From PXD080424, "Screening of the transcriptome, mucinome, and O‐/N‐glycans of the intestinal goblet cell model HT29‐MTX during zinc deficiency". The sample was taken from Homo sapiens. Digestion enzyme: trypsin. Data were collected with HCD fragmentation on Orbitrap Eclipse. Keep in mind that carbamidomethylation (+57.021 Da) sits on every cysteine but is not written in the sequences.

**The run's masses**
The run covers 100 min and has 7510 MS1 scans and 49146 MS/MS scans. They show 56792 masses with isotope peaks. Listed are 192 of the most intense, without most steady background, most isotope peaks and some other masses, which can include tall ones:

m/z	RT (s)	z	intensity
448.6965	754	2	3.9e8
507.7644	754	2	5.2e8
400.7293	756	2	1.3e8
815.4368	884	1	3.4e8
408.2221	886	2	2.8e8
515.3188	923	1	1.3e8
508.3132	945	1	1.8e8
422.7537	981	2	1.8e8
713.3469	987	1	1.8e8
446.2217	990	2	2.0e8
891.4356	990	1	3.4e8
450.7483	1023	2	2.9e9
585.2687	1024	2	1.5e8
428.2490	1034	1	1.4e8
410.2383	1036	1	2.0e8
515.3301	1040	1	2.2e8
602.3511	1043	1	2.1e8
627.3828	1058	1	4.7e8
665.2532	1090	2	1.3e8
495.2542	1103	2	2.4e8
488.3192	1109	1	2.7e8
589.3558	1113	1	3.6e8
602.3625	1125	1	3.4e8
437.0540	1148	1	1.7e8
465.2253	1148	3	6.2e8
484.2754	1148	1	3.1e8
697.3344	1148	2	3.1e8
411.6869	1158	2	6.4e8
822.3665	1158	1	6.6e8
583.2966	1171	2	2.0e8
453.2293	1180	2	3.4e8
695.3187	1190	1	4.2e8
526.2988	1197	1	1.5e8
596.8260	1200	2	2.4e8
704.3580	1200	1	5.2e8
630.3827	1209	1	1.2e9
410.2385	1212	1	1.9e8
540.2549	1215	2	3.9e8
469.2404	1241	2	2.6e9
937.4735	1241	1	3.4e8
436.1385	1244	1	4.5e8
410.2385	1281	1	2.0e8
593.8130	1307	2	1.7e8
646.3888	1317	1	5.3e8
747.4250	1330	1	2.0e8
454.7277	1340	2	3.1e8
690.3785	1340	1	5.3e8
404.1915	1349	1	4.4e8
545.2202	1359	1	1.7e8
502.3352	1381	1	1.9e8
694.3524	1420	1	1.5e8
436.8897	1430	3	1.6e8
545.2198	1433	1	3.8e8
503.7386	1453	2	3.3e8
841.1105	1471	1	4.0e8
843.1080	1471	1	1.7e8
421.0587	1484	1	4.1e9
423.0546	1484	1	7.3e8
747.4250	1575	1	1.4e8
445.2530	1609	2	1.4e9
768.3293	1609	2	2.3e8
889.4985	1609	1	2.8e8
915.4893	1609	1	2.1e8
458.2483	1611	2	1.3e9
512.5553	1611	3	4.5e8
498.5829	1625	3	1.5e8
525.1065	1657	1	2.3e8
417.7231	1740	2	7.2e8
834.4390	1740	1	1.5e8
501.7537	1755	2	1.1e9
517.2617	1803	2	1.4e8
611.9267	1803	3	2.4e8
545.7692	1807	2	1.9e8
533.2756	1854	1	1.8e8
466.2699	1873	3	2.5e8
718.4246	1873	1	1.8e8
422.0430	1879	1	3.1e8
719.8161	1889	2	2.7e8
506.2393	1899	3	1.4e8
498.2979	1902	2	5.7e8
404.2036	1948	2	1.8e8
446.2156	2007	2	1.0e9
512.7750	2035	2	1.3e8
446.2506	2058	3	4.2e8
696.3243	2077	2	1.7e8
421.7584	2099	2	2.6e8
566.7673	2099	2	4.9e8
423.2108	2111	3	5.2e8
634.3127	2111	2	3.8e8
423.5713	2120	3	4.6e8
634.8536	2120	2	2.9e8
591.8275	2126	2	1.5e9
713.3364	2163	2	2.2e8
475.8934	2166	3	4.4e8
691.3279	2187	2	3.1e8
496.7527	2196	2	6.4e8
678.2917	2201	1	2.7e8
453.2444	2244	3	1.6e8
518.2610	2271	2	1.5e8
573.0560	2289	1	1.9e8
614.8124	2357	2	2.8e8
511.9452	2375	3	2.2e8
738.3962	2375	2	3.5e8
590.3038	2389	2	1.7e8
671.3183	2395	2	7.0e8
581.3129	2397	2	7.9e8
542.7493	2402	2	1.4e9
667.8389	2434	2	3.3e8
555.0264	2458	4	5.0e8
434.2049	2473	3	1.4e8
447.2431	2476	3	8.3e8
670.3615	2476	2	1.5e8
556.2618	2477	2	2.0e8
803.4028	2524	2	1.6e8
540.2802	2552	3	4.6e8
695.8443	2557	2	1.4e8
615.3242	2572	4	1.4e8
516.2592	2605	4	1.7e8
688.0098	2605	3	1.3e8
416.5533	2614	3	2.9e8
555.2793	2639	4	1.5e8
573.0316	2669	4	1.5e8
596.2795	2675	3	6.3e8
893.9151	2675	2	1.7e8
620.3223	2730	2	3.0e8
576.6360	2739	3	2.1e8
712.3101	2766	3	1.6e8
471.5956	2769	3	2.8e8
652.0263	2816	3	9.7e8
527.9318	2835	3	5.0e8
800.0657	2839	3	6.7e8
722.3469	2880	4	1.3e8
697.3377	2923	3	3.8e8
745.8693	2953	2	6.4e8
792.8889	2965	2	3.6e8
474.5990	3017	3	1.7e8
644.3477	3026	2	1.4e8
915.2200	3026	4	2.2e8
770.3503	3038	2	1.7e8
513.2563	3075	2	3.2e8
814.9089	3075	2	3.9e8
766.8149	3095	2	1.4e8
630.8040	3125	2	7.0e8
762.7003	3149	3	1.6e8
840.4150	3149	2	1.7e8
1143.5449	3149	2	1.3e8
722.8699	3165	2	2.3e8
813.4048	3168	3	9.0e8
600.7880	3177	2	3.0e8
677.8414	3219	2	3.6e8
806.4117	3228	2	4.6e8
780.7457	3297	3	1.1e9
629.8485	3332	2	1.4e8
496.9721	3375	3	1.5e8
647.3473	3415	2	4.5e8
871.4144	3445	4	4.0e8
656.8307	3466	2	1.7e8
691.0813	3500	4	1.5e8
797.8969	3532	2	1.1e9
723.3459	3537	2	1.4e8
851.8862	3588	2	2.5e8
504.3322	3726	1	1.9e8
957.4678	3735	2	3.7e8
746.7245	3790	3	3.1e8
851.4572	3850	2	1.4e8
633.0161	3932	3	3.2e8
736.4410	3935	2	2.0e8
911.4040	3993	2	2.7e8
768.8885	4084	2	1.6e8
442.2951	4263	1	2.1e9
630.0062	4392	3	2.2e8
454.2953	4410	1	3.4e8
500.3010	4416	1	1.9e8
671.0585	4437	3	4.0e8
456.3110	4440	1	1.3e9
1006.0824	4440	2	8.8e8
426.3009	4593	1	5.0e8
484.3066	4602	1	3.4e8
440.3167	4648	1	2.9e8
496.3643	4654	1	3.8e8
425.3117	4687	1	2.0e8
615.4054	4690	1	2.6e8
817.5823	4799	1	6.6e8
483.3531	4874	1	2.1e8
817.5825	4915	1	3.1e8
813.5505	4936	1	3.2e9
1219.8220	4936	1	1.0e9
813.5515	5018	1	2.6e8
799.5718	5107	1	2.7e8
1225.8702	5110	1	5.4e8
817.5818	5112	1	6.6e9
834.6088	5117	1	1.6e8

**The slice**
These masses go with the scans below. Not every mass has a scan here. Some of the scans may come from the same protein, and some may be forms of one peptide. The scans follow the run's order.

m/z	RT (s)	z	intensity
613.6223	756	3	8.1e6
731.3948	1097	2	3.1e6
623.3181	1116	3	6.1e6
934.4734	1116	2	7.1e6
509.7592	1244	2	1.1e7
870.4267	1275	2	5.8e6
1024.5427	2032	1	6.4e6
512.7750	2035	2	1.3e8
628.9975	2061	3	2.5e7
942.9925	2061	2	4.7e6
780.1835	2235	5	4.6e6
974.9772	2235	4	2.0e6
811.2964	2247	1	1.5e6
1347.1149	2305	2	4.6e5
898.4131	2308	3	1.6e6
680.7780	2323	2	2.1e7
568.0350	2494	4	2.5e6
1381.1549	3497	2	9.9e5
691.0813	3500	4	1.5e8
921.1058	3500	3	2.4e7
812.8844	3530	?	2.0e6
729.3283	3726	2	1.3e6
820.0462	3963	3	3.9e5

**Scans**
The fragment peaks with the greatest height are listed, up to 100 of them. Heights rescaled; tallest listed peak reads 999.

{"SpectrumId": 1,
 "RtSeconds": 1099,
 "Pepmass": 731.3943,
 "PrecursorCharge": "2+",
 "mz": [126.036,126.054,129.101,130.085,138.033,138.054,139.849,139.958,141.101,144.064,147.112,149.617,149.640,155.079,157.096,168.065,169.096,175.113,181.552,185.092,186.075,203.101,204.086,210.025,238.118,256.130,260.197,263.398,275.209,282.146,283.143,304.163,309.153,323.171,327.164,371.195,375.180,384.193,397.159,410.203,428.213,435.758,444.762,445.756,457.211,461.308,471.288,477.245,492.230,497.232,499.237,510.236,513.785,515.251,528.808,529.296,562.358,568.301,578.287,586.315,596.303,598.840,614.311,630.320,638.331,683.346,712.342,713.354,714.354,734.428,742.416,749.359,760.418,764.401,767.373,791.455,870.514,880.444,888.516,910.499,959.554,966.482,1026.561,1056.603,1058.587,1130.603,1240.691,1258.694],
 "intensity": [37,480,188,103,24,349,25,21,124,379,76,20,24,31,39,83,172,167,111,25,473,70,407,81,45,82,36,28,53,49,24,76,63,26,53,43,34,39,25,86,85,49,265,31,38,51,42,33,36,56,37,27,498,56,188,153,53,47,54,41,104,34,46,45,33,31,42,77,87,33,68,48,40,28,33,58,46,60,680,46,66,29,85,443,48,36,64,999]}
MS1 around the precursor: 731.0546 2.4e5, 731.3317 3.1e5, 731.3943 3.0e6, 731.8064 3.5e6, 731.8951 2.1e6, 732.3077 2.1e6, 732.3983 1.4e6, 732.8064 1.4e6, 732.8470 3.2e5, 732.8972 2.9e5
Peptide candidates:
1. TTPAPGTATSVKK and O-linked sugar of composition HexNAc1 (+203.079 Da), position not fixed by the fragments: 90%
Fragment assignments: 129.101 (y1-H2O), 130.085 (y1-NH3), 138.054 (HexNAc fragment), 141.101 (PA-CO internal), 144.064 (HexNAc fragment), 147.112 (y1), 168.065 (HexNAc-2H2O), 169.096 (PA internal), 185.092 (b2-H2O), 186.075 (HexNAc-H2O), 203.101 (b2), 204.086 (HexNAc), 238.118 (PGT-H2O internal), 256.130 (PGT internal), 275.209 (y2), 282.146 (b3-H2O), 323.171 (PAPG internal), 327.164 (APGT internal), 371.195 (b4), 428.213 (PGTAT internal), 435.758 (y9-H2O^2+), 444.762 (y9^2+), 461.308 (y4), 515.251 (PGTATS internal), 528.808 (y11^2+), 562.358 (y5), 734.428 (y7), 791.455 (y8), 870.514 (y9-H2O), 888.516 (y9), 959.554 (y10), 966.482 (b11-H2O), 1056.603 (y11), 1258.694 (Y0)

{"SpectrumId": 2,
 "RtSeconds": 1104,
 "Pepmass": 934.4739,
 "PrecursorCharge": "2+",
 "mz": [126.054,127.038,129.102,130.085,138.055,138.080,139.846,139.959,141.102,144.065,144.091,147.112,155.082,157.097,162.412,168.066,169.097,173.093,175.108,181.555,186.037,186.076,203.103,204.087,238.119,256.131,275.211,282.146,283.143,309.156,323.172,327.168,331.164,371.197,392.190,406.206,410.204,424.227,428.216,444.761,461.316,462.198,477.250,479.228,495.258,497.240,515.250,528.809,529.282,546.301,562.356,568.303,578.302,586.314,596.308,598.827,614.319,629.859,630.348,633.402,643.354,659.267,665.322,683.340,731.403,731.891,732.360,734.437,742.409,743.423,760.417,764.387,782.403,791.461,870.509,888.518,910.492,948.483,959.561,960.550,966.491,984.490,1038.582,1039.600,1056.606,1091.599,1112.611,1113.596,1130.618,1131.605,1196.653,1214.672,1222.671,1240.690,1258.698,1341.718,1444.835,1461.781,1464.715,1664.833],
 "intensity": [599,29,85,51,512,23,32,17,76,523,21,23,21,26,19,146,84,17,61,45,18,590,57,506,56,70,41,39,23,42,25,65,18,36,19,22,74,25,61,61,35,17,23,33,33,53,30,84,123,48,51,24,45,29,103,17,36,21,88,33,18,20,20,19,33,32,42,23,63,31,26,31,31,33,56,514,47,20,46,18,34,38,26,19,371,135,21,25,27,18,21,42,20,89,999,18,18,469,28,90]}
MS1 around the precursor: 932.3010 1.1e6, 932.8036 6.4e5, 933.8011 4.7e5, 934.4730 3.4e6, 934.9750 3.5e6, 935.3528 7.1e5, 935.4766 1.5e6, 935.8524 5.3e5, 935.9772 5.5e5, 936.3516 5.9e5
Peptide candidates:
1. TTPAPGTATSVKK and O-linked sugar of composition HexNAc3 (+609.238 Da), position not fixed by the fragments: 90%
Fragment assignments: 129.102 (y1-H2O), 130.085 (y1-NH3), 138.055 (HexNAc fragment), 141.102 (PA-CO internal), 144.065 (HexNAc fragment), 147.112 (y1), 155.082 (PG internal), 168.066 (HexNAc-2H2O), 169.097 (PA internal), 173.093 (TA internal), 175.108 (a2), 186.076 (HexNAc-H2O), 203.103 (b2), 204.087 (HexNAc), 238.119 (PGT-H2O internal), 256.131 (PGT internal), 275.211 (y2), 282.146 (b3-H2O), 323.172 (PAPG internal), 327.168 (APGT internal), 331.164 (GTAT internal), 371.197 (b4), 428.216 (PGTAT internal), 444.761 (y9^2+), 461.316 (y4), 495.258 (PAPGTA internal), 515.250 (PGTATS internal), 528.809 (y11^2+), 562.356 (y5), 629.859 (Y0^2+), 633.402 (y6), 731.403 (Y1^2+), 734.437 (y7), 791.461 (y8), 870.509 (y9-H2O), 888.518 (y9), 959.561 (y10), 966.491 (b11-H2O), 984.490 (b11), 1038.582 (y11-H2O), 1056.606 (y11), 1112.611 (b12), 1258.698 (Y0), 1461.781 (Y1)

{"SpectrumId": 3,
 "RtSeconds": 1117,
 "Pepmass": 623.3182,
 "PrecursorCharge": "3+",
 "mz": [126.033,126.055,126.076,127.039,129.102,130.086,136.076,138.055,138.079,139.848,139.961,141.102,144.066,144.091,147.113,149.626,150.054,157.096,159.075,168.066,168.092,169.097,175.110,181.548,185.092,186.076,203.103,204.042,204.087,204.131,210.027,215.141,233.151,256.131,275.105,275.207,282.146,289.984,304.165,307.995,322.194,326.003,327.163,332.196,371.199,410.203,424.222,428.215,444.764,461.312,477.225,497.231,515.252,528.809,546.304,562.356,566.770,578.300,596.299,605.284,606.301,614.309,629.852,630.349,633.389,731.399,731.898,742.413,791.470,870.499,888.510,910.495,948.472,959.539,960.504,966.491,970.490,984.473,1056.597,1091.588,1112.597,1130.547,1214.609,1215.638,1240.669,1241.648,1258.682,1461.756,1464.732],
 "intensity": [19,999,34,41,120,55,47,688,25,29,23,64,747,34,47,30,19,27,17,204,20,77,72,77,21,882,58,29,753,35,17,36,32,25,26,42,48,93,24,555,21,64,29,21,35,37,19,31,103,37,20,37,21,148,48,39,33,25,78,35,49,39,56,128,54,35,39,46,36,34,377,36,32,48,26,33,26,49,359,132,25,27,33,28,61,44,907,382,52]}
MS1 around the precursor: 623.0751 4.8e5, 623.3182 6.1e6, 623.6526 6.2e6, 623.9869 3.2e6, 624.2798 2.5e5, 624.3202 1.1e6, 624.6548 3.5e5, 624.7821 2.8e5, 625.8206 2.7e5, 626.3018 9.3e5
Peptide candidates:
1. TTPAPGTATSVKK with O-linked sugar of composition HexNAc3 (+609.238 Da) (unlocalised): 90%
Fragment assignments: 129.102 (y1-H2O), 130.086 (y1-NH3), 138.055 (HexNAc fragment), 141.102 (PA-CO internal), 144.066 (HexNAc fragment), 147.113 (y1), 159.075 (GT internal), 168.066 (HexNAc-2H2O), 169.097 (PA internal), 175.110 (a2), 185.092 (b2-H2O), 186.076 (HexNAc-H2O), 203.103 (b2), 204.087 (HexNAc), 256.131 (PGT internal), 275.207 (y2), 282.146 (b3-H2O), 371.199 (b4), 424.222 (PAPGT internal), 428.215 (PGTAT internal), 444.764 (y9^2+), 461.312 (y4), 528.809 (y11^2+), 562.356 (y5), 629.852 (Y0^2+), 633.389 (y6), 731.399 (Y1^2+), 731.898 (Y1^2+ isotope), 791.470 (y8), 870.499 (y9-H2O), 888.510 (y9), 959.539 (y10), 966.491 (b11-H2O), 1056.597 (y11), 1112.597 (b12), 1258.682 (Y0), 1461.756 (Y1)

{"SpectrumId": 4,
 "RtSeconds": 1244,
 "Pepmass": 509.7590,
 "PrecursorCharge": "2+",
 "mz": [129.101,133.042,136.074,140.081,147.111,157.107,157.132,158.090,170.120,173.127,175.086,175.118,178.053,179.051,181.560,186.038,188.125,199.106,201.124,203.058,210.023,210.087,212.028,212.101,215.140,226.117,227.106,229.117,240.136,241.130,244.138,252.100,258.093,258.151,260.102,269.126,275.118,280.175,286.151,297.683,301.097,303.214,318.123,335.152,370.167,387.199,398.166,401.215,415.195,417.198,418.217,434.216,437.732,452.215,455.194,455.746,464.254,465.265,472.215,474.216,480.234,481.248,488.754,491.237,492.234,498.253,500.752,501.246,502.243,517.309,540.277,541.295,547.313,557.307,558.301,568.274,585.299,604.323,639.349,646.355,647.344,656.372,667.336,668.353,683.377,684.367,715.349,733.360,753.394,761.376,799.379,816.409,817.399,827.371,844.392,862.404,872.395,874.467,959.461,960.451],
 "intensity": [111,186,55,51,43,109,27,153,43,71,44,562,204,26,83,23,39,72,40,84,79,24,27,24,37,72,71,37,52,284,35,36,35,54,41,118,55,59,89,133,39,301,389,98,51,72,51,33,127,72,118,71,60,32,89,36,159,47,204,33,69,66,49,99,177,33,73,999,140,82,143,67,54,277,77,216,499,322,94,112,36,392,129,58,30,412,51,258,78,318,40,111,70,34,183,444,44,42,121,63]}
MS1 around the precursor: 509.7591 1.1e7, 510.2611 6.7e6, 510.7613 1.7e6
Peptide candidates:
1. REEGLVCR: 99%
Fragment assignments: 133.042 (immonium C(cam)), 157.107 (y1-H2O), 158.090 (y1-NH3), 175.118 (y1), 258.151 (a2), 269.126 (b2-NH3), 286.151 (b2), 318.123 (y2-NH3), 335.152 (y2), 387.199 (a3), 398.166 (b3-NH3), 415.195 (b3), 417.198 (y3-NH3), 434.216 (y3), 455.194 (b4-NH3), 472.215 (b4), 500.752 (precursor-H2O^2+), 501.246 (precursor-NH3^2+), 547.313 (y4), 557.307 (a5), 568.274 (b5-NH3), 585.299 (b5), 604.323 (y5), 656.372 (a6), 667.336 (b6-NH3), 684.367 (b6), 715.349 (y6-H2O), 733.360 (y6), 827.371 (b7-NH3), 844.392 (b7), 862.404 (y7)

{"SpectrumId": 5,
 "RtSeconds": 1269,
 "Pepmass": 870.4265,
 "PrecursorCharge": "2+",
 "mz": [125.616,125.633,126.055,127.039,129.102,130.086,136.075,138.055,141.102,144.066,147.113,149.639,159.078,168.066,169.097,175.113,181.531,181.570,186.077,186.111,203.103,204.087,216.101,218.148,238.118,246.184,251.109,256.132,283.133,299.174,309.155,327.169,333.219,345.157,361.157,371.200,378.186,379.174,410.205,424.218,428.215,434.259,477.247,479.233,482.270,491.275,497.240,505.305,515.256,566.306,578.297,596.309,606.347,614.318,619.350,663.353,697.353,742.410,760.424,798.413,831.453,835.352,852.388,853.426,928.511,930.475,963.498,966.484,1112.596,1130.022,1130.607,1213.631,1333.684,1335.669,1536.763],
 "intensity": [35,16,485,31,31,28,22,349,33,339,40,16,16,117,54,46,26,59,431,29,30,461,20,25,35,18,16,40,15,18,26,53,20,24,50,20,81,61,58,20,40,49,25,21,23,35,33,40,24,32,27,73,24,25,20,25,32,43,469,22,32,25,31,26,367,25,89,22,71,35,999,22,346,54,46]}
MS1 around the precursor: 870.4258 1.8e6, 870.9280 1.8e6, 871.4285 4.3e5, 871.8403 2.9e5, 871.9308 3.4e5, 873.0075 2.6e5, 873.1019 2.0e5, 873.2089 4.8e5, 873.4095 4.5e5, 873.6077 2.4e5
Peptide candidates:
1. TTPAPGTATSVK with O-linked sugar of composition HexNAc3 (+609.238 Da); the site is not settled: 90%
Fragment assignments: 129.102 (y1-H2O), 130.086 (y1-NH3), 138.055 (HexNAc fragment), 141.102 (PA-CO internal), 144.066 (HexNAc fragment), 147.113 (y1), 159.078 (GT internal), 168.066 (HexNAc-2H2O), 169.097 (PA internal), 186.077 (HexNAc-H2O), 203.103 (b2), 204.087 (HexNAc), 238.118 (PGT-H2O internal), 246.184 (y2), 256.132 (PGT internal), 327.169 (APGT internal), 333.219 (y3), 371.200 (b4), 424.218 (PAPGT internal), 428.215 (PGTAT internal), 434.259 (y4), 505.305 (y5), 606.347 (y6), 697.353 (b8), 742.410 (y8-H2O), 760.424 (y8), 798.413 (b9), 831.453 (y9), 928.511 (y10), 966.484 (b11-H2O), 1130.607 (Y0), 1333.684 (Y1)

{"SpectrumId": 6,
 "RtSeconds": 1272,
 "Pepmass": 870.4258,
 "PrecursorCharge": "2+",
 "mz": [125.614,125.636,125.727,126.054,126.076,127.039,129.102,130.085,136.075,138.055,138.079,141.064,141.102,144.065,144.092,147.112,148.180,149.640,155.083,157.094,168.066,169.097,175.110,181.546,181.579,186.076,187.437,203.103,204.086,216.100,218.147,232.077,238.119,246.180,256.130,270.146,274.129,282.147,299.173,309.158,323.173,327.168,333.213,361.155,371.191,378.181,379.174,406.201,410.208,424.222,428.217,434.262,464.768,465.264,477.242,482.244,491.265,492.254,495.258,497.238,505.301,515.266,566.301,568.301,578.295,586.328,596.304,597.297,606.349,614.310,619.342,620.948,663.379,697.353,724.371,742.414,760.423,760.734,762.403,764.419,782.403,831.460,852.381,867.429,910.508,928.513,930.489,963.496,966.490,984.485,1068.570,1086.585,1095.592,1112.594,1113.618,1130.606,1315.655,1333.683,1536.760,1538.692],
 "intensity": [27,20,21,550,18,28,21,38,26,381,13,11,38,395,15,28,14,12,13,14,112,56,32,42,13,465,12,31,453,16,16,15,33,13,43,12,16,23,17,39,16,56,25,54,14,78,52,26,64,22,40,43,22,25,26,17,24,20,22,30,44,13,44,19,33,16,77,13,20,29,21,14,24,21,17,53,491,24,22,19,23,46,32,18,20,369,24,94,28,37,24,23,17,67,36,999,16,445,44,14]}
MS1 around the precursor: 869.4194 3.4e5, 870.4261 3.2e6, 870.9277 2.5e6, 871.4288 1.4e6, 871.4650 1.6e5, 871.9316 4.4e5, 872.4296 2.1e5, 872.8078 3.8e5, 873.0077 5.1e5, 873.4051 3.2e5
Peptide candidates:
1. TTPAPGTATSVK + O-linked sugar of composition HexNAc3 (+609.238 Da) (site open): 90%
Fragment assignments: 129.102 (y1-H2O), 130.085 (y1-NH3), 138.055 (HexNAc fragment), 141.102 (PA-CO internal), 144.065 (HexNAc fragment), 147.112 (y1), 155.083 (PG internal), 168.066 (HexNAc-2H2O), 169.097 (PA internal), 175.110 (a2), 186.076 (HexNAc-H2O), 203.103 (b2), 204.086 (HexNAc), 238.119 (PGT-H2O internal), 246.180 (y2), 256.130 (PGT internal), 270.146 (TPA internal), 282.147 (b3-H2O), 323.173 (PAPG internal), 327.168 (APGT internal), 333.213 (y3), 371.191 (b4), 424.222 (PAPGT internal), 428.217 (PGTAT internal), 434.262 (y4), 464.768 (y10^2+), 495.258 (PAPGTA internal), 505.301 (y5), 606.349 (y6), 663.379 (y7), 697.353 (b8), 742.414 (y8-H2O), 760.423 (y8), 831.460 (y9), 867.429 (b10-H2O), 910.508 (y10-H2O), 928.513 (y10), 966.490 (b11-H2O), 1130.606 (Y0), 1333.683 (Y1)

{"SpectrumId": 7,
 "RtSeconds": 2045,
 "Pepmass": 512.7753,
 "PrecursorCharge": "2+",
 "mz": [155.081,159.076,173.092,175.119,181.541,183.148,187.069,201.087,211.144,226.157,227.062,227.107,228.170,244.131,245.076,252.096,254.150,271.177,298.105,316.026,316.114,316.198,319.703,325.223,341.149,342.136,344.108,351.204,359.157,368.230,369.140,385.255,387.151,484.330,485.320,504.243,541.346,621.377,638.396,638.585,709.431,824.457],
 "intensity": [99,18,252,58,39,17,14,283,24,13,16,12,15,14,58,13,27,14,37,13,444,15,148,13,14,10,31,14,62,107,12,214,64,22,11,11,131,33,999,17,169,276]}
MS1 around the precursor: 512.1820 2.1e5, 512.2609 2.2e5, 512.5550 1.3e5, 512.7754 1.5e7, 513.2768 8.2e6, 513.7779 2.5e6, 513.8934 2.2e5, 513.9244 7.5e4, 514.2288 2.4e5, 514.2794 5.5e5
Peptide candidates:
1. AEDAPGVPLR: 99%
Fragment assignments: 155.081 (PG internal), 173.092 (a2), 175.119 (y1), 183.148 (PL-CO internal), 201.087 (b2), 211.144 (PL internal), 245.076 (ED internal), 254.150 (PGV internal), 271.177 (y5^2+), 298.105 (b3-H2O), 316.114 (b3), 319.703 (y6^2+), 351.204 (PGVP internal), 359.157 (a4), 368.230 (y3-NH3), 369.140 (b4-H2O), 385.255 (y3), 387.151 (b4), 541.346 (y5), 621.377 (y6-NH3), 638.396 (y6), 709.431 (y7), 824.457 (y8)

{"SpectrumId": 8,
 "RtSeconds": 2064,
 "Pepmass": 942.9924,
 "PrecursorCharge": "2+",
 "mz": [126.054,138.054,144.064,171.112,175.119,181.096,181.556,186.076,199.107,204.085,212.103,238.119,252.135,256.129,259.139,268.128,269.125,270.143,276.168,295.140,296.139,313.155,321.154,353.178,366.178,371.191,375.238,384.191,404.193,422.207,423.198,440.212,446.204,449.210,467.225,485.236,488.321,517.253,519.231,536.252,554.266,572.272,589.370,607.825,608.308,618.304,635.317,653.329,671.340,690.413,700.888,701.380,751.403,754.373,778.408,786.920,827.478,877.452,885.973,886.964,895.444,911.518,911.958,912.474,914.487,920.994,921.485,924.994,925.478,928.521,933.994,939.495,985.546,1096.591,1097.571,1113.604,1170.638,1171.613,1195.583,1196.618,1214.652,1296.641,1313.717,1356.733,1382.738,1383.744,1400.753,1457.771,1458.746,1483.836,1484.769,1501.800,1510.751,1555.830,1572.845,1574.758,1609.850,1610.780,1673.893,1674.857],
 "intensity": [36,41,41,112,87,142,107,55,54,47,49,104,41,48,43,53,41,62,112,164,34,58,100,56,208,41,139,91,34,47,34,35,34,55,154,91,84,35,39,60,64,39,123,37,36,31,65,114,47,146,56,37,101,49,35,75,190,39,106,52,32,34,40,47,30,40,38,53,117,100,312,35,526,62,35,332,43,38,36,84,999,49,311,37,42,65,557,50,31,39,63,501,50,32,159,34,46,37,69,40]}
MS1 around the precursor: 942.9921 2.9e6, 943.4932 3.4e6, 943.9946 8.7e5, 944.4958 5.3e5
Peptide candidates:
1. GGPTATSVTQGTHTTLVTR: 99%
Fragment assignments: 171.112 (PT-CO internal), 175.119 (y1), 181.096 (PT-H2O internal), 199.107 (PT internal), 212.103 (b3), 238.119 (GPT-H2O internal), 252.135 (PTA-H2O internal), 256.129 (GPT internal), 259.139 (y2-NH3), 270.143 (PTA internal), 276.168 (y2), 295.140 (b4-H2O), 296.139 (GTH internal), 313.155 (b4), 366.178 (b5-H2O), 375.238 (y3), 384.191 (b5), 467.225 (b6-H2O), 485.236 (b6), 488.321 (y4), 554.266 (b7-H2O), 572.272 (b7), 589.370 (y5), 607.825 (y11^2+), 653.329 (b8-H2O), 671.340 (b8), 690.413 (y6), 700.888 (y13^2+), 751.403 (y14^2+), 754.373 (b9-H2O), 778.408 (y15-NH3^2+), 786.920 (y15^2+), 827.478 (y7), 877.452 (y17-NH3^2+), 885.973 (y17^2+), 914.487 (y18^2+), 928.521 (y8), 933.994 (precursor-H2O^2+), 985.546 (y9), 1096.591 (y10-NH3), 1113.604 (y10), 1195.583 (b13), 1214.652 (y11), 1296.641 (b14), 1313.717 (y12), 1382.738 (y13-H2O), 1383.744 (y13-NH3), 1400.753 (y13), 1484.769 (y14-NH3), 1501.800 (y14), 1510.751 (b16), 1555.830 (y15-NH3), 1572.845 (y15), 1609.850 (b17), 1673.893 (y16)

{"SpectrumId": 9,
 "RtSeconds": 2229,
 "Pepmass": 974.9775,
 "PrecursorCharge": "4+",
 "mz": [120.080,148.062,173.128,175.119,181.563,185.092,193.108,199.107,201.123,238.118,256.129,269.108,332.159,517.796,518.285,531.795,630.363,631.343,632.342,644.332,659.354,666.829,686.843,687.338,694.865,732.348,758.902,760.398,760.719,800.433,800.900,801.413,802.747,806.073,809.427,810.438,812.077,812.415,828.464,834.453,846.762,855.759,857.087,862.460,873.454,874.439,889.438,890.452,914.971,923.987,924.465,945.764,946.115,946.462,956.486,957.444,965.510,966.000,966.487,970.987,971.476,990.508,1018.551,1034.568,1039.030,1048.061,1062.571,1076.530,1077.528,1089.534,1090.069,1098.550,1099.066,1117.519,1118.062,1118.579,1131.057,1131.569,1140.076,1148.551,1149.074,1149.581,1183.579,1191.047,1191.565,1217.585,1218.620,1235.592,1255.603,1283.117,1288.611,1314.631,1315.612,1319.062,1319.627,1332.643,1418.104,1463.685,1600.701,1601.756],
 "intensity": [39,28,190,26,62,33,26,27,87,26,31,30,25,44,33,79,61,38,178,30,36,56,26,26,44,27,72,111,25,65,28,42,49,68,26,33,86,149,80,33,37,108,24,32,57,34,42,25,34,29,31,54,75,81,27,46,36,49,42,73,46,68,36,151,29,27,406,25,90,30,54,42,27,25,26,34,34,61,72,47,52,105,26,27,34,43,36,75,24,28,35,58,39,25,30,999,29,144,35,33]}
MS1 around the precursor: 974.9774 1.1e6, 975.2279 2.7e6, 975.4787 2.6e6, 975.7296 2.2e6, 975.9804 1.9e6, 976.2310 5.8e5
Peptide candidates:
1. TVATTRPTPHPTGAQTQTTFTTHMPSASTEQPTATSR: 99%
Fragment assignments: 120.080 (immonium F), 173.128 (a2), 175.119 (y1), 185.092 (PS internal), 199.107 (PT internal), 201.123 (b2), 238.118 (PTG-H2O internal), 256.129 (PTG internal), 269.108 (HM internal), 531.795 (b10^2+), 630.363 (b6), 632.342 (y6), 659.354 (b13^2+), 666.829 (y13^2+), 694.865 (b14^2+), 732.348 (y14^2+), 758.902 (b15^2+), 760.398 (y7), 800.900 (b16-NH3^2+), 809.427 (b16^2+), 810.438 (b8-H2O), 812.077 (b23^3+), 812.415 (b23^3+ isotope), 828.464 (b8), 855.759 (b24^3+), 873.454 (b17^2+), 889.438 (y8), 914.971 (b18-H2O^2+), 923.987 (b18^2+), 945.764 (y27^3+), 965.510 (b19-H2O^2+), 966.000 (b19-NH3^2+), 1039.030 (b20-H2O^2+), 1062.571 (b10), 1077.528 (y10), 1089.534 (b21-H2O^2+), 1098.550 (b21^2+), 1140.076 (b22-H2O^2+), 1148.551 (y11), 1149.074 (b22^2+), 1149.581 (b22^2+ isotope), 1191.047 (y22^2+), 1217.585 (y12-H2O), 1235.592 (y12), 1283.117 (b24^2+), 1314.631 (y13-H2O), 1315.612 (y13-NH3), 1332.643 (y13), 1463.685 (y14)

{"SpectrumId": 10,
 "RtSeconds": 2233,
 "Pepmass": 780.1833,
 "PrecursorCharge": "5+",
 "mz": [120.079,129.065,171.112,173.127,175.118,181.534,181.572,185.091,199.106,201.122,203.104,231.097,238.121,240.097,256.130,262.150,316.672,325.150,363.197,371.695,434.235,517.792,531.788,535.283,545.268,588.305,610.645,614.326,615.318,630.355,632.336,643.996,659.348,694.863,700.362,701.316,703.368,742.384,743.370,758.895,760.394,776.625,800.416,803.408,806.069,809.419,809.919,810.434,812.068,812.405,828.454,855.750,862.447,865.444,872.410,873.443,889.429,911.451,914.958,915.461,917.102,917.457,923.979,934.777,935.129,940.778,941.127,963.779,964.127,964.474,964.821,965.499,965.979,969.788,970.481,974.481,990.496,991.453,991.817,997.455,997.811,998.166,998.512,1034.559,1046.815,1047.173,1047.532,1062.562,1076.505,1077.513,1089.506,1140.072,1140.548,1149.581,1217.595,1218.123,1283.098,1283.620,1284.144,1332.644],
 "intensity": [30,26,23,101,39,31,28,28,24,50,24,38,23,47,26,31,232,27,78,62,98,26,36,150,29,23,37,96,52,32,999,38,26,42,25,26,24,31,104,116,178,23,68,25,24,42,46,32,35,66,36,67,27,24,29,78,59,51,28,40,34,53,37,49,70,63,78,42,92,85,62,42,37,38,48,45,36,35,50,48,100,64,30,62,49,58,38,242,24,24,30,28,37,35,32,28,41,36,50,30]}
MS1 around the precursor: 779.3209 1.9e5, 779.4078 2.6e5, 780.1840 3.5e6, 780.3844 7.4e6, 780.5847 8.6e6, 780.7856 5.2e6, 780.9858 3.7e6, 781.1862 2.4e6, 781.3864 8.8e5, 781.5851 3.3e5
Same neutral mass as scan 9, in a different charge state and at about the same time. Shared peaks include scan 9's b23^3+, b24^3+, y1, y6, y7, y8, y10 and y13.
Peptide candidates:
1. TVATTRPTPHPTGAQTQTTFTTHMPSASTEQPTATSR: 99%
Fragment assignments: 120.079 (immonium F), 129.065 (GA internal), 171.112 (VA internal), 173.127 (a2), 175.118 (y1), 185.091 (PS internal), 199.106 (PT internal), 201.122 (b2), 203.104 (TT internal), 231.097 (TE internal), 256.130 (PTG internal), 262.150 (y2), 316.672 (y6^2+), 363.197 (y3), 371.695 (y7-H2O^2+), 434.235 (y4), 531.788 (b10^2+), 535.283 (y5), 614.326 (y6-H2O), 615.318 (y6-NH3), 630.355 (b6), 632.336 (y6), 659.348 (b13^2+), 694.863 (b14^2+), 742.384 (y7-H2O), 743.370 (y7-NH3), 758.895 (b15^2+), 760.394 (y7), 800.416 (b16-H2O^2+), 809.419 (b16^2+), 809.919 (b16^2+ isotope), 810.434 (b8-H2O), 812.068 (b23^3+), 812.405 (b23^3+ isotope), 828.454 (b8), 855.750 (b24^3+), 872.410 (y8-NH3), 873.443 (b17^2+), 889.429 (y8), 914.958 (b18-H2O^2+), 915.461 (b18-NH3^2+), 917.102 (b26^3+), 923.979 (b18^2+), 940.778 (b27^3+), 965.499 (b19-H2O^2+), 965.979 (b19-NH3^2+), 969.788 (b28^3+), 974.481 (b19^2+), 990.496 (y9), 991.453 (y28^3+), 1062.562 (b10), 1076.505 (y20^2+), 1077.513 (y10), 1140.072 (b22-H2O^2+), 1140.548 (y21^2+), 1217.595 (b23^2+), 1332.644 (y13)

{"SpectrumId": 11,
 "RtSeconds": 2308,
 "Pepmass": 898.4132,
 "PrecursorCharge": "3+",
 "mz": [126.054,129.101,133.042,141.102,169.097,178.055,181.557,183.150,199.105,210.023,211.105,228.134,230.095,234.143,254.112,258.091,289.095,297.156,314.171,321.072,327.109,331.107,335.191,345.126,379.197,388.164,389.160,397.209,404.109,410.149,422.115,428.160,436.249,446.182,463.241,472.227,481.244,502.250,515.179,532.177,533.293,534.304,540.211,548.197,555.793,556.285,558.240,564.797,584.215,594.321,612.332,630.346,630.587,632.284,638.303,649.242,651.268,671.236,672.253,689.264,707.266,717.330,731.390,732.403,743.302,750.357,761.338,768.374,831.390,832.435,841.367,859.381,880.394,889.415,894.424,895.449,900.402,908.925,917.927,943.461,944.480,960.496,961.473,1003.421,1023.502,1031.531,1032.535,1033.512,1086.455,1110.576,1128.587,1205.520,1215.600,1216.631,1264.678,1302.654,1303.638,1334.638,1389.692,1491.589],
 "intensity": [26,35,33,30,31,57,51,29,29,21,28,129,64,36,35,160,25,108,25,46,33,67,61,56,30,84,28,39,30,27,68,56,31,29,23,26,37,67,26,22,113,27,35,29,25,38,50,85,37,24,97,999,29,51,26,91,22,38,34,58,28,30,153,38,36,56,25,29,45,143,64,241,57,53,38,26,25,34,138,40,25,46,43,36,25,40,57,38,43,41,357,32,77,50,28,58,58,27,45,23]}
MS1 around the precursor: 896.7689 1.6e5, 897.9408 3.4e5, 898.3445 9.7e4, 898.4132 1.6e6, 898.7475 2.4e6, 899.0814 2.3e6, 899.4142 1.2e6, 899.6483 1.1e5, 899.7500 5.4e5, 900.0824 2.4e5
Peptide candidates:
1. VQCCTPLPCSTSSSPAQTTPPTTSK: 99%
Fragment assignments: 129.101 (y1-H2O), 133.042 (immonium C(cam)), 141.102 (PA-CO internal), 169.097 (PA internal), 211.105 (b2-NH3), 228.134 (b2), 230.095 (PC-CO internal), 234.143 (y2), 258.091 (PC internal), 289.095 (QC internal), 297.156 (PAQ internal), 335.191 (y3), 388.164 (b3), 397.209 (TTPP internal), 422.115 (CCT internal), 533.293 (y5), 548.197 (b4), 555.793 (y11-H2O^2+), 556.285 (y11-NH3^2+), 564.797 (y11^2+), 612.332 (y6-H2O), 630.346 (y6), 649.242 (b5), 731.390 (y7), 832.435 (y8), 841.367 (b7-H2O), 859.381 (b7), 908.925 (y18-H2O^2+), 917.927 (y18^2+), 943.461 (y9-NH3), 960.496 (y9), 1031.531 (y10), 1110.576 (y11-H2O), 1128.587 (y11), 1215.600 (y12), 1302.654 (y13), 1389.692 (y14)

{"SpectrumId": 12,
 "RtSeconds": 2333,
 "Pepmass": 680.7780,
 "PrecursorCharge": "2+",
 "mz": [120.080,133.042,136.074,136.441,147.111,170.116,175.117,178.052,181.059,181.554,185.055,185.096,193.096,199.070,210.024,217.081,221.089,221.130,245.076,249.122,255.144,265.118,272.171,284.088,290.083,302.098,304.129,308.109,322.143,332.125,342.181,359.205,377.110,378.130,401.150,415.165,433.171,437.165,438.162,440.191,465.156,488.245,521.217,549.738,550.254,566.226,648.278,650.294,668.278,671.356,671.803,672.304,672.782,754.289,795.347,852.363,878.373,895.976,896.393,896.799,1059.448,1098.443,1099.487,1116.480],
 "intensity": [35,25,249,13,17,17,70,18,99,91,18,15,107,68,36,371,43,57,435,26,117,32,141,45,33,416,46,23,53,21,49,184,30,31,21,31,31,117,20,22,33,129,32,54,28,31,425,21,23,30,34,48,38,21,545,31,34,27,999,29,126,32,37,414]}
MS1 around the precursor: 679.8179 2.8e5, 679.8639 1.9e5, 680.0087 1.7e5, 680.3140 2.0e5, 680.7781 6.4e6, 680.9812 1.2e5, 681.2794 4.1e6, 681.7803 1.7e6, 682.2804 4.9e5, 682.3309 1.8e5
Peptide candidates:
1. DEGYTFCESPR: 99%
Fragment assignments: 120.080 (immonium F), 133.042 (immonium C(cam)), 136.074 (immonium Y), 175.117 (y1), 217.081 (a2), 221.130 (TF-CO internal), 245.076 (b2), 249.122 (TF internal), 255.144 (y2-NH3), 265.118 (YT internal), 272.171 (y2), 284.088 (b3-H2O), 302.098 (b3), 342.181 (y3-NH3), 359.205 (y3), 377.110 (CES internal), 437.165 (a4), 440.191 (y7-NH3^2+), 465.156 (b4), 488.245 (y4), 521.217 (y8-H2O^2+), 549.738 (y9-H2O^2+), 648.278 (y5), 795.347 (y6), 878.373 (y7-H2O), 896.393 (y7), 1059.448 (y8), 1116.480 (y9)

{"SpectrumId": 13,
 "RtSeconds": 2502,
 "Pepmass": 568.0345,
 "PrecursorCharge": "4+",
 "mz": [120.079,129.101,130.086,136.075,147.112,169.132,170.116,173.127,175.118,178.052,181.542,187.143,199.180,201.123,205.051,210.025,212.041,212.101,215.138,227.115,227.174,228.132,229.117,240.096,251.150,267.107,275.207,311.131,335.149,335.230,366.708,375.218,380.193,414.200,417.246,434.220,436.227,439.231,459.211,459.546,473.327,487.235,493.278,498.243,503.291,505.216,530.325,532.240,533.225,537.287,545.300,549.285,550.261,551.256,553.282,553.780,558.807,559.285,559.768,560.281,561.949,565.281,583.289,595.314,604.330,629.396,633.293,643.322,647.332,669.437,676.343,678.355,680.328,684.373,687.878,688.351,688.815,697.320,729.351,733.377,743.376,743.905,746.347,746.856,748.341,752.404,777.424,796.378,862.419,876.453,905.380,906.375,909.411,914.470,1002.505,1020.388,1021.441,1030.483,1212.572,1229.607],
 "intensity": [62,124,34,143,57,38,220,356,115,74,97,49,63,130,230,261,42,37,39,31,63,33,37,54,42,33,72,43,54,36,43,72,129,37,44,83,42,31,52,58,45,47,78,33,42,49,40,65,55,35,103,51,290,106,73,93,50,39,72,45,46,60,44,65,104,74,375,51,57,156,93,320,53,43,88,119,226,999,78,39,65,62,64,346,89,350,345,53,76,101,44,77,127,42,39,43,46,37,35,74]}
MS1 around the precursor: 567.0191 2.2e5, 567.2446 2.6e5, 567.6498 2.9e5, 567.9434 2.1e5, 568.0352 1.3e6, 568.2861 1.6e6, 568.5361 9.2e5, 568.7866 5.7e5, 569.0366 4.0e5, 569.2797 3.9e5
Compared with scan 4, the neutral mass is about 1250.61 Da heavier. Recurring here: scan 4's y1, y2, y3, y5, y6 and y7.
Peptide candidates:
1. IEHLGQVVQCSREEGLVCR: 99%
Fragment assignments: 175.118 (y1), 215.138 (a2), 335.149 (y2), 380.193 (b3), 434.220 (y3), 487.235 (VVQC internal), 493.278 (b4), 498.243 (y12^3+), 553.282 (y9^2+), 553.780 (y9^2+ isotope), 604.330 (y5), 633.293 (y10^2+), 676.343 (y17^3+), 678.355 (b6), 688.815 (y11-NH3^2+), 697.320 (y11^2+), 733.377 (y6), 746.856 (y12^2+), 777.424 (b7), 796.378 (y13^2+), 862.419 (y7)

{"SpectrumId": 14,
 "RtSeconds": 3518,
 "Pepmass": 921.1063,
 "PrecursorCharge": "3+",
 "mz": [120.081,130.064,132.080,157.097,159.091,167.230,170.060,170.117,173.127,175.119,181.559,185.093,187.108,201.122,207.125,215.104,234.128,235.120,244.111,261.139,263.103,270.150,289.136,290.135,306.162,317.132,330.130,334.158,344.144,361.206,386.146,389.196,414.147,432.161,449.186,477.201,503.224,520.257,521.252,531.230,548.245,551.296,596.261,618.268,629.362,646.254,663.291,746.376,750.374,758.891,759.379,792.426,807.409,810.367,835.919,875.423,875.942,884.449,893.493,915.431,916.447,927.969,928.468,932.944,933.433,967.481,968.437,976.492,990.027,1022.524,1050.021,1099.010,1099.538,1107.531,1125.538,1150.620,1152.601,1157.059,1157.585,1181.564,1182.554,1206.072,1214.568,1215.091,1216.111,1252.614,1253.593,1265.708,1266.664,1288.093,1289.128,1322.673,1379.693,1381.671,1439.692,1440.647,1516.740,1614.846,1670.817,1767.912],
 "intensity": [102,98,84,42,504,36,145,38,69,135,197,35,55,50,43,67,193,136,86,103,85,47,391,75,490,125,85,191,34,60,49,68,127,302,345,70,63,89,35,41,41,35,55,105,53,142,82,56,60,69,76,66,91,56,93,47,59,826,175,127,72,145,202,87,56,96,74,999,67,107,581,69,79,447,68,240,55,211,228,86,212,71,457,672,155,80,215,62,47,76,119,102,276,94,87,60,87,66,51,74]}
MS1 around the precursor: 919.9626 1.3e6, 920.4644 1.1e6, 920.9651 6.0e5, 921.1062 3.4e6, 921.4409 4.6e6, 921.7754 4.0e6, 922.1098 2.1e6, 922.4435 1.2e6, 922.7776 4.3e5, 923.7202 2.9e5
Peptide candidates:
1. WFDVDFPSPGPHGGDKETYNNIIR: 99%
Fragment assignments: 120.081 (immonium F), 157.097 (PS-CO internal), 159.091 (immonium W), 175.119 (y1), 185.093 (PS internal), 187.108 (DV-CO internal), 207.125 (PH-CO internal), 215.104 (DV internal), 235.120 (PH internal), 263.103 (FD internal), 306.162 (a2), 330.130 (DVD internal), 334.158 (b2), 389.196 (PGPH internal), 449.186 (b3), 477.201 (FDVD internal), 520.257 (a4), 548.245 (b4), 629.362 (y5), 750.374 (y13-NH3^2+), 758.891 (y13^2+), 792.426 (y6), 807.409 (y14^2+), 835.919 (y15^2+), 875.423 (y16-H2O^2+), 875.942 (y16-NH3^2+), 884.449 (y16^2+), 893.493 (y7), 915.431 (precursor-NH3^3+), 927.969 (y17^2+), 928.468 (y17^2+ isotope), 967.481 (y18-H2O^2+), 976.492 (y18^2+), 1022.524 (y8), 1050.021 (y19^2+), 1099.010 (y20-NH3^2+), 1107.531 (y20^2+), 1150.620 (y9), 1157.059 (y21^2+), 1206.072 (y22-NH3^2+), 1214.568 (y22^2+), 1288.093 (y23^2+), 1322.673 (y11), 1379.693 (y12), 1516.740 (y13), 1670.817 (y15), 1767.912 (y16)

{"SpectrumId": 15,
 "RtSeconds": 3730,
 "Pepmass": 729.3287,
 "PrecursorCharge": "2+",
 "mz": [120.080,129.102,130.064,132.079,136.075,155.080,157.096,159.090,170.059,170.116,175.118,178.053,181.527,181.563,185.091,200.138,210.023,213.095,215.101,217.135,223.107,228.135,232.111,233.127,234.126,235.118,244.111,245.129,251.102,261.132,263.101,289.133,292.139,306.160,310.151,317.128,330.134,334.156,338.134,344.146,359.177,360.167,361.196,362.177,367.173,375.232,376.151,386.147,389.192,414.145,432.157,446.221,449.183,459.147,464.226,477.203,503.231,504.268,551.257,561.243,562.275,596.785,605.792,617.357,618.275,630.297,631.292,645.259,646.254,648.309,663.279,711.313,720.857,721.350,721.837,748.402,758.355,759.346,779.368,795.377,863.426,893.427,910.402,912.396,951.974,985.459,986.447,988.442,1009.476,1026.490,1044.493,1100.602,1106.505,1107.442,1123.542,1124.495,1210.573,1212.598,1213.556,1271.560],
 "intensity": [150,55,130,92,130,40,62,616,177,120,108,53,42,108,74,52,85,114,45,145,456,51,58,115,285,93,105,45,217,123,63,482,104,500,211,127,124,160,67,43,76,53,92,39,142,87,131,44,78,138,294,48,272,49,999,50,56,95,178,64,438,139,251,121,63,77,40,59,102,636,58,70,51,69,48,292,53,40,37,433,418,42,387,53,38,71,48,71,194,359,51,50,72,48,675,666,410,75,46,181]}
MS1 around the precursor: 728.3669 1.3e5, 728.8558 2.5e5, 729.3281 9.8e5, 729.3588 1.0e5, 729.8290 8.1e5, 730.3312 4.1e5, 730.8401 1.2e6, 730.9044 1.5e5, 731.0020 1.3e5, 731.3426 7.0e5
Against scan 14, this peptide measures about 1303.65 Da lighter. Shared peaks include scan 14's b2 and b3. Shifted by that mass: scan 14's y15 to 367.173 (y4 here).
Peptide candidates:
1. WFDVDFPSPGPHG: 99%
Fragment assignments: 120.080 (immonium F), 159.090 (immonium W), 213.095 (y2), 292.139 (y3-H2O), 306.160 (a2), 310.151 (y3), 334.156 (b2), 367.173 (y4), 389.192 (y8-H2O^2+), 449.183 (b3), 464.226 (y5), 551.257 (y6), 630.297 (y7-H2O), 645.259 (b5-H2O), 648.309 (y7), 663.279 (b5), 795.377 (y8), 910.402 (y9), 1009.476 (y10), 1106.505 (y11-H2O), 1124.495 (y11), 1271.560 (y12)

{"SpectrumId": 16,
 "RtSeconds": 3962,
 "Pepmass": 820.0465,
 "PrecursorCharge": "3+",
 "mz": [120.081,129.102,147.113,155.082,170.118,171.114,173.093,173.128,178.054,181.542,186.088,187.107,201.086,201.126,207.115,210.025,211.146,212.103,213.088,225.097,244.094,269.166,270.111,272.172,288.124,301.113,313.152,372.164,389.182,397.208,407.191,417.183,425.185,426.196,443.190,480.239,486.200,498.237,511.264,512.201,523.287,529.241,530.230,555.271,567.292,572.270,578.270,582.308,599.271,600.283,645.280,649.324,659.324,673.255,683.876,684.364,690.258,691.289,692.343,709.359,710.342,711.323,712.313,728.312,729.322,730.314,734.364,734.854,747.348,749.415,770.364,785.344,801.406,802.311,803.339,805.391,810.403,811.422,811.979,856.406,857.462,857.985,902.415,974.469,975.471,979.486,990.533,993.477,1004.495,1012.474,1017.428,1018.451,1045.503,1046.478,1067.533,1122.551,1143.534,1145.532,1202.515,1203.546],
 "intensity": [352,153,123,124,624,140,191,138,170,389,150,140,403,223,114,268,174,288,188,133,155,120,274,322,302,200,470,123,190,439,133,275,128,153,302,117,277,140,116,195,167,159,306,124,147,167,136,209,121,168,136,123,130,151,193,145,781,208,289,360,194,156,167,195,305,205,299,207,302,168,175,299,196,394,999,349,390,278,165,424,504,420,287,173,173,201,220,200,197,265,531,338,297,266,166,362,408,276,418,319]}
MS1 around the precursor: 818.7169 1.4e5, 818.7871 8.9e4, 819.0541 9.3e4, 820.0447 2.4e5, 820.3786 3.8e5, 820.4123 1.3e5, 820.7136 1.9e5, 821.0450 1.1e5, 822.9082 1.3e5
Peptide candidates:
1. AESFPNTPLADLGQDVICSHTEG: 99%
Fragment assignments: 120.081 (immonium F), 173.093 (a2), 201.086 (b2), 270.111 (b3-H2O), 288.124 (b3), 301.113 (GQD internal), 313.152 (PNT internal), 397.208 (PLAD internal), 417.183 (b4-H2O), 425.185 (y4-H2O), 443.190 (y4), 512.201 (y5-H2O), 523.287 (PNTPL internal), 530.230 (y5), 690.258 (y6), 729.322 (b7-H2O), 730.314 (b7-NH3), 803.339 (y7), 856.406 (y16^2+), 902.415 (y8), 1012.474 (y19^2+), 1017.428 (y9), 1143.534 (b11), 1202.515 (y11)

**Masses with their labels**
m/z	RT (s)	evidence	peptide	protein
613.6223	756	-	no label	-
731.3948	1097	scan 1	TTPAPGTATSVKK with O-linked sugar of composition HexNAc1 (+203.079 Da); the site is not settled	MUC5AC
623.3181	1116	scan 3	TTPAPGTATSVKK plus O-linked sugar of composition HexNAc3 (+609.238 Da), site not determined	MUC5AC
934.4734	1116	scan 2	TTPAPGTATSVKK with O-linked sugar of composition HexNAc3 (+609.238 Da) (unlocalised)	MUC5AC
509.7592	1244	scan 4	REEGLVCR	MUC5AC
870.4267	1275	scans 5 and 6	TTPAPGTATSVK and O-linked sugar of composition HexNAc3 (+609.238 Da), position not fixed by the fragments	MUC5AC
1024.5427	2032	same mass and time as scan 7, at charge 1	AEDAPGVPLR	MUC5AC
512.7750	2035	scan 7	AEDAPGVPLR	MUC5AC
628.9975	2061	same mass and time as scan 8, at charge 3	GGPTATSVTQGTHTTLVTR	MUC5AC
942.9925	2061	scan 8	GGPTATSVTQGTHTTLVTR	MUC5AC
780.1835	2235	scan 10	TVATTRPTPHPTGAQTQTTFTTHMPSASTEQPTATSR	MUC5AC
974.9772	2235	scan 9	TVATTRPTPHPTGAQTQTTFTTHMPSASTEQPTATSR	MUC5AC
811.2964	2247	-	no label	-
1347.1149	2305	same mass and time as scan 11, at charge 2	VQCCTPLPCSTSSSPAQTTPPTTSK	MUC5AC
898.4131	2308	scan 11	VQCCTPLPCSTSSSPAQTTPPTTSK	MUC5AC
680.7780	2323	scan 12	DEGYTFCESPR	MUC5AC
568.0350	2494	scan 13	IEHLGQVVQCSREEGLVCR	MUC5AC
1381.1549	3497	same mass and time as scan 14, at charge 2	WFDVDFPSPGPHGGDKETYNNIIR	MUC5AC
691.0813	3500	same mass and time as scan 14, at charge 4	WFDVDFPSPGPHGGDKETYNNIIR	MUC5AC
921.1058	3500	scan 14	WFDVDFPSPGPHGGDKETYNNIIR	MUC5AC
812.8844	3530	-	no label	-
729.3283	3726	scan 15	WFDVDFPSPGPHG	MUC5AC
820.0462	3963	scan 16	AESFPNTPLADLGQDVICSHTEG	MUC5AC

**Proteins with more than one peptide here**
- Scans 1, 2, 3, 4, 5, 6, 7, 8, 9, 10, 11, 12, 13, 14, 15 and 16: 12 peptides of Mucin-5AC (MUC5AC, P98088). These scans cover residues 1431-1440, 1473-1497, 1523-1535, 1610-1620, 1626-1648, 1686-1741, 1752-1775 and 1802-1820 of its 5654 residues.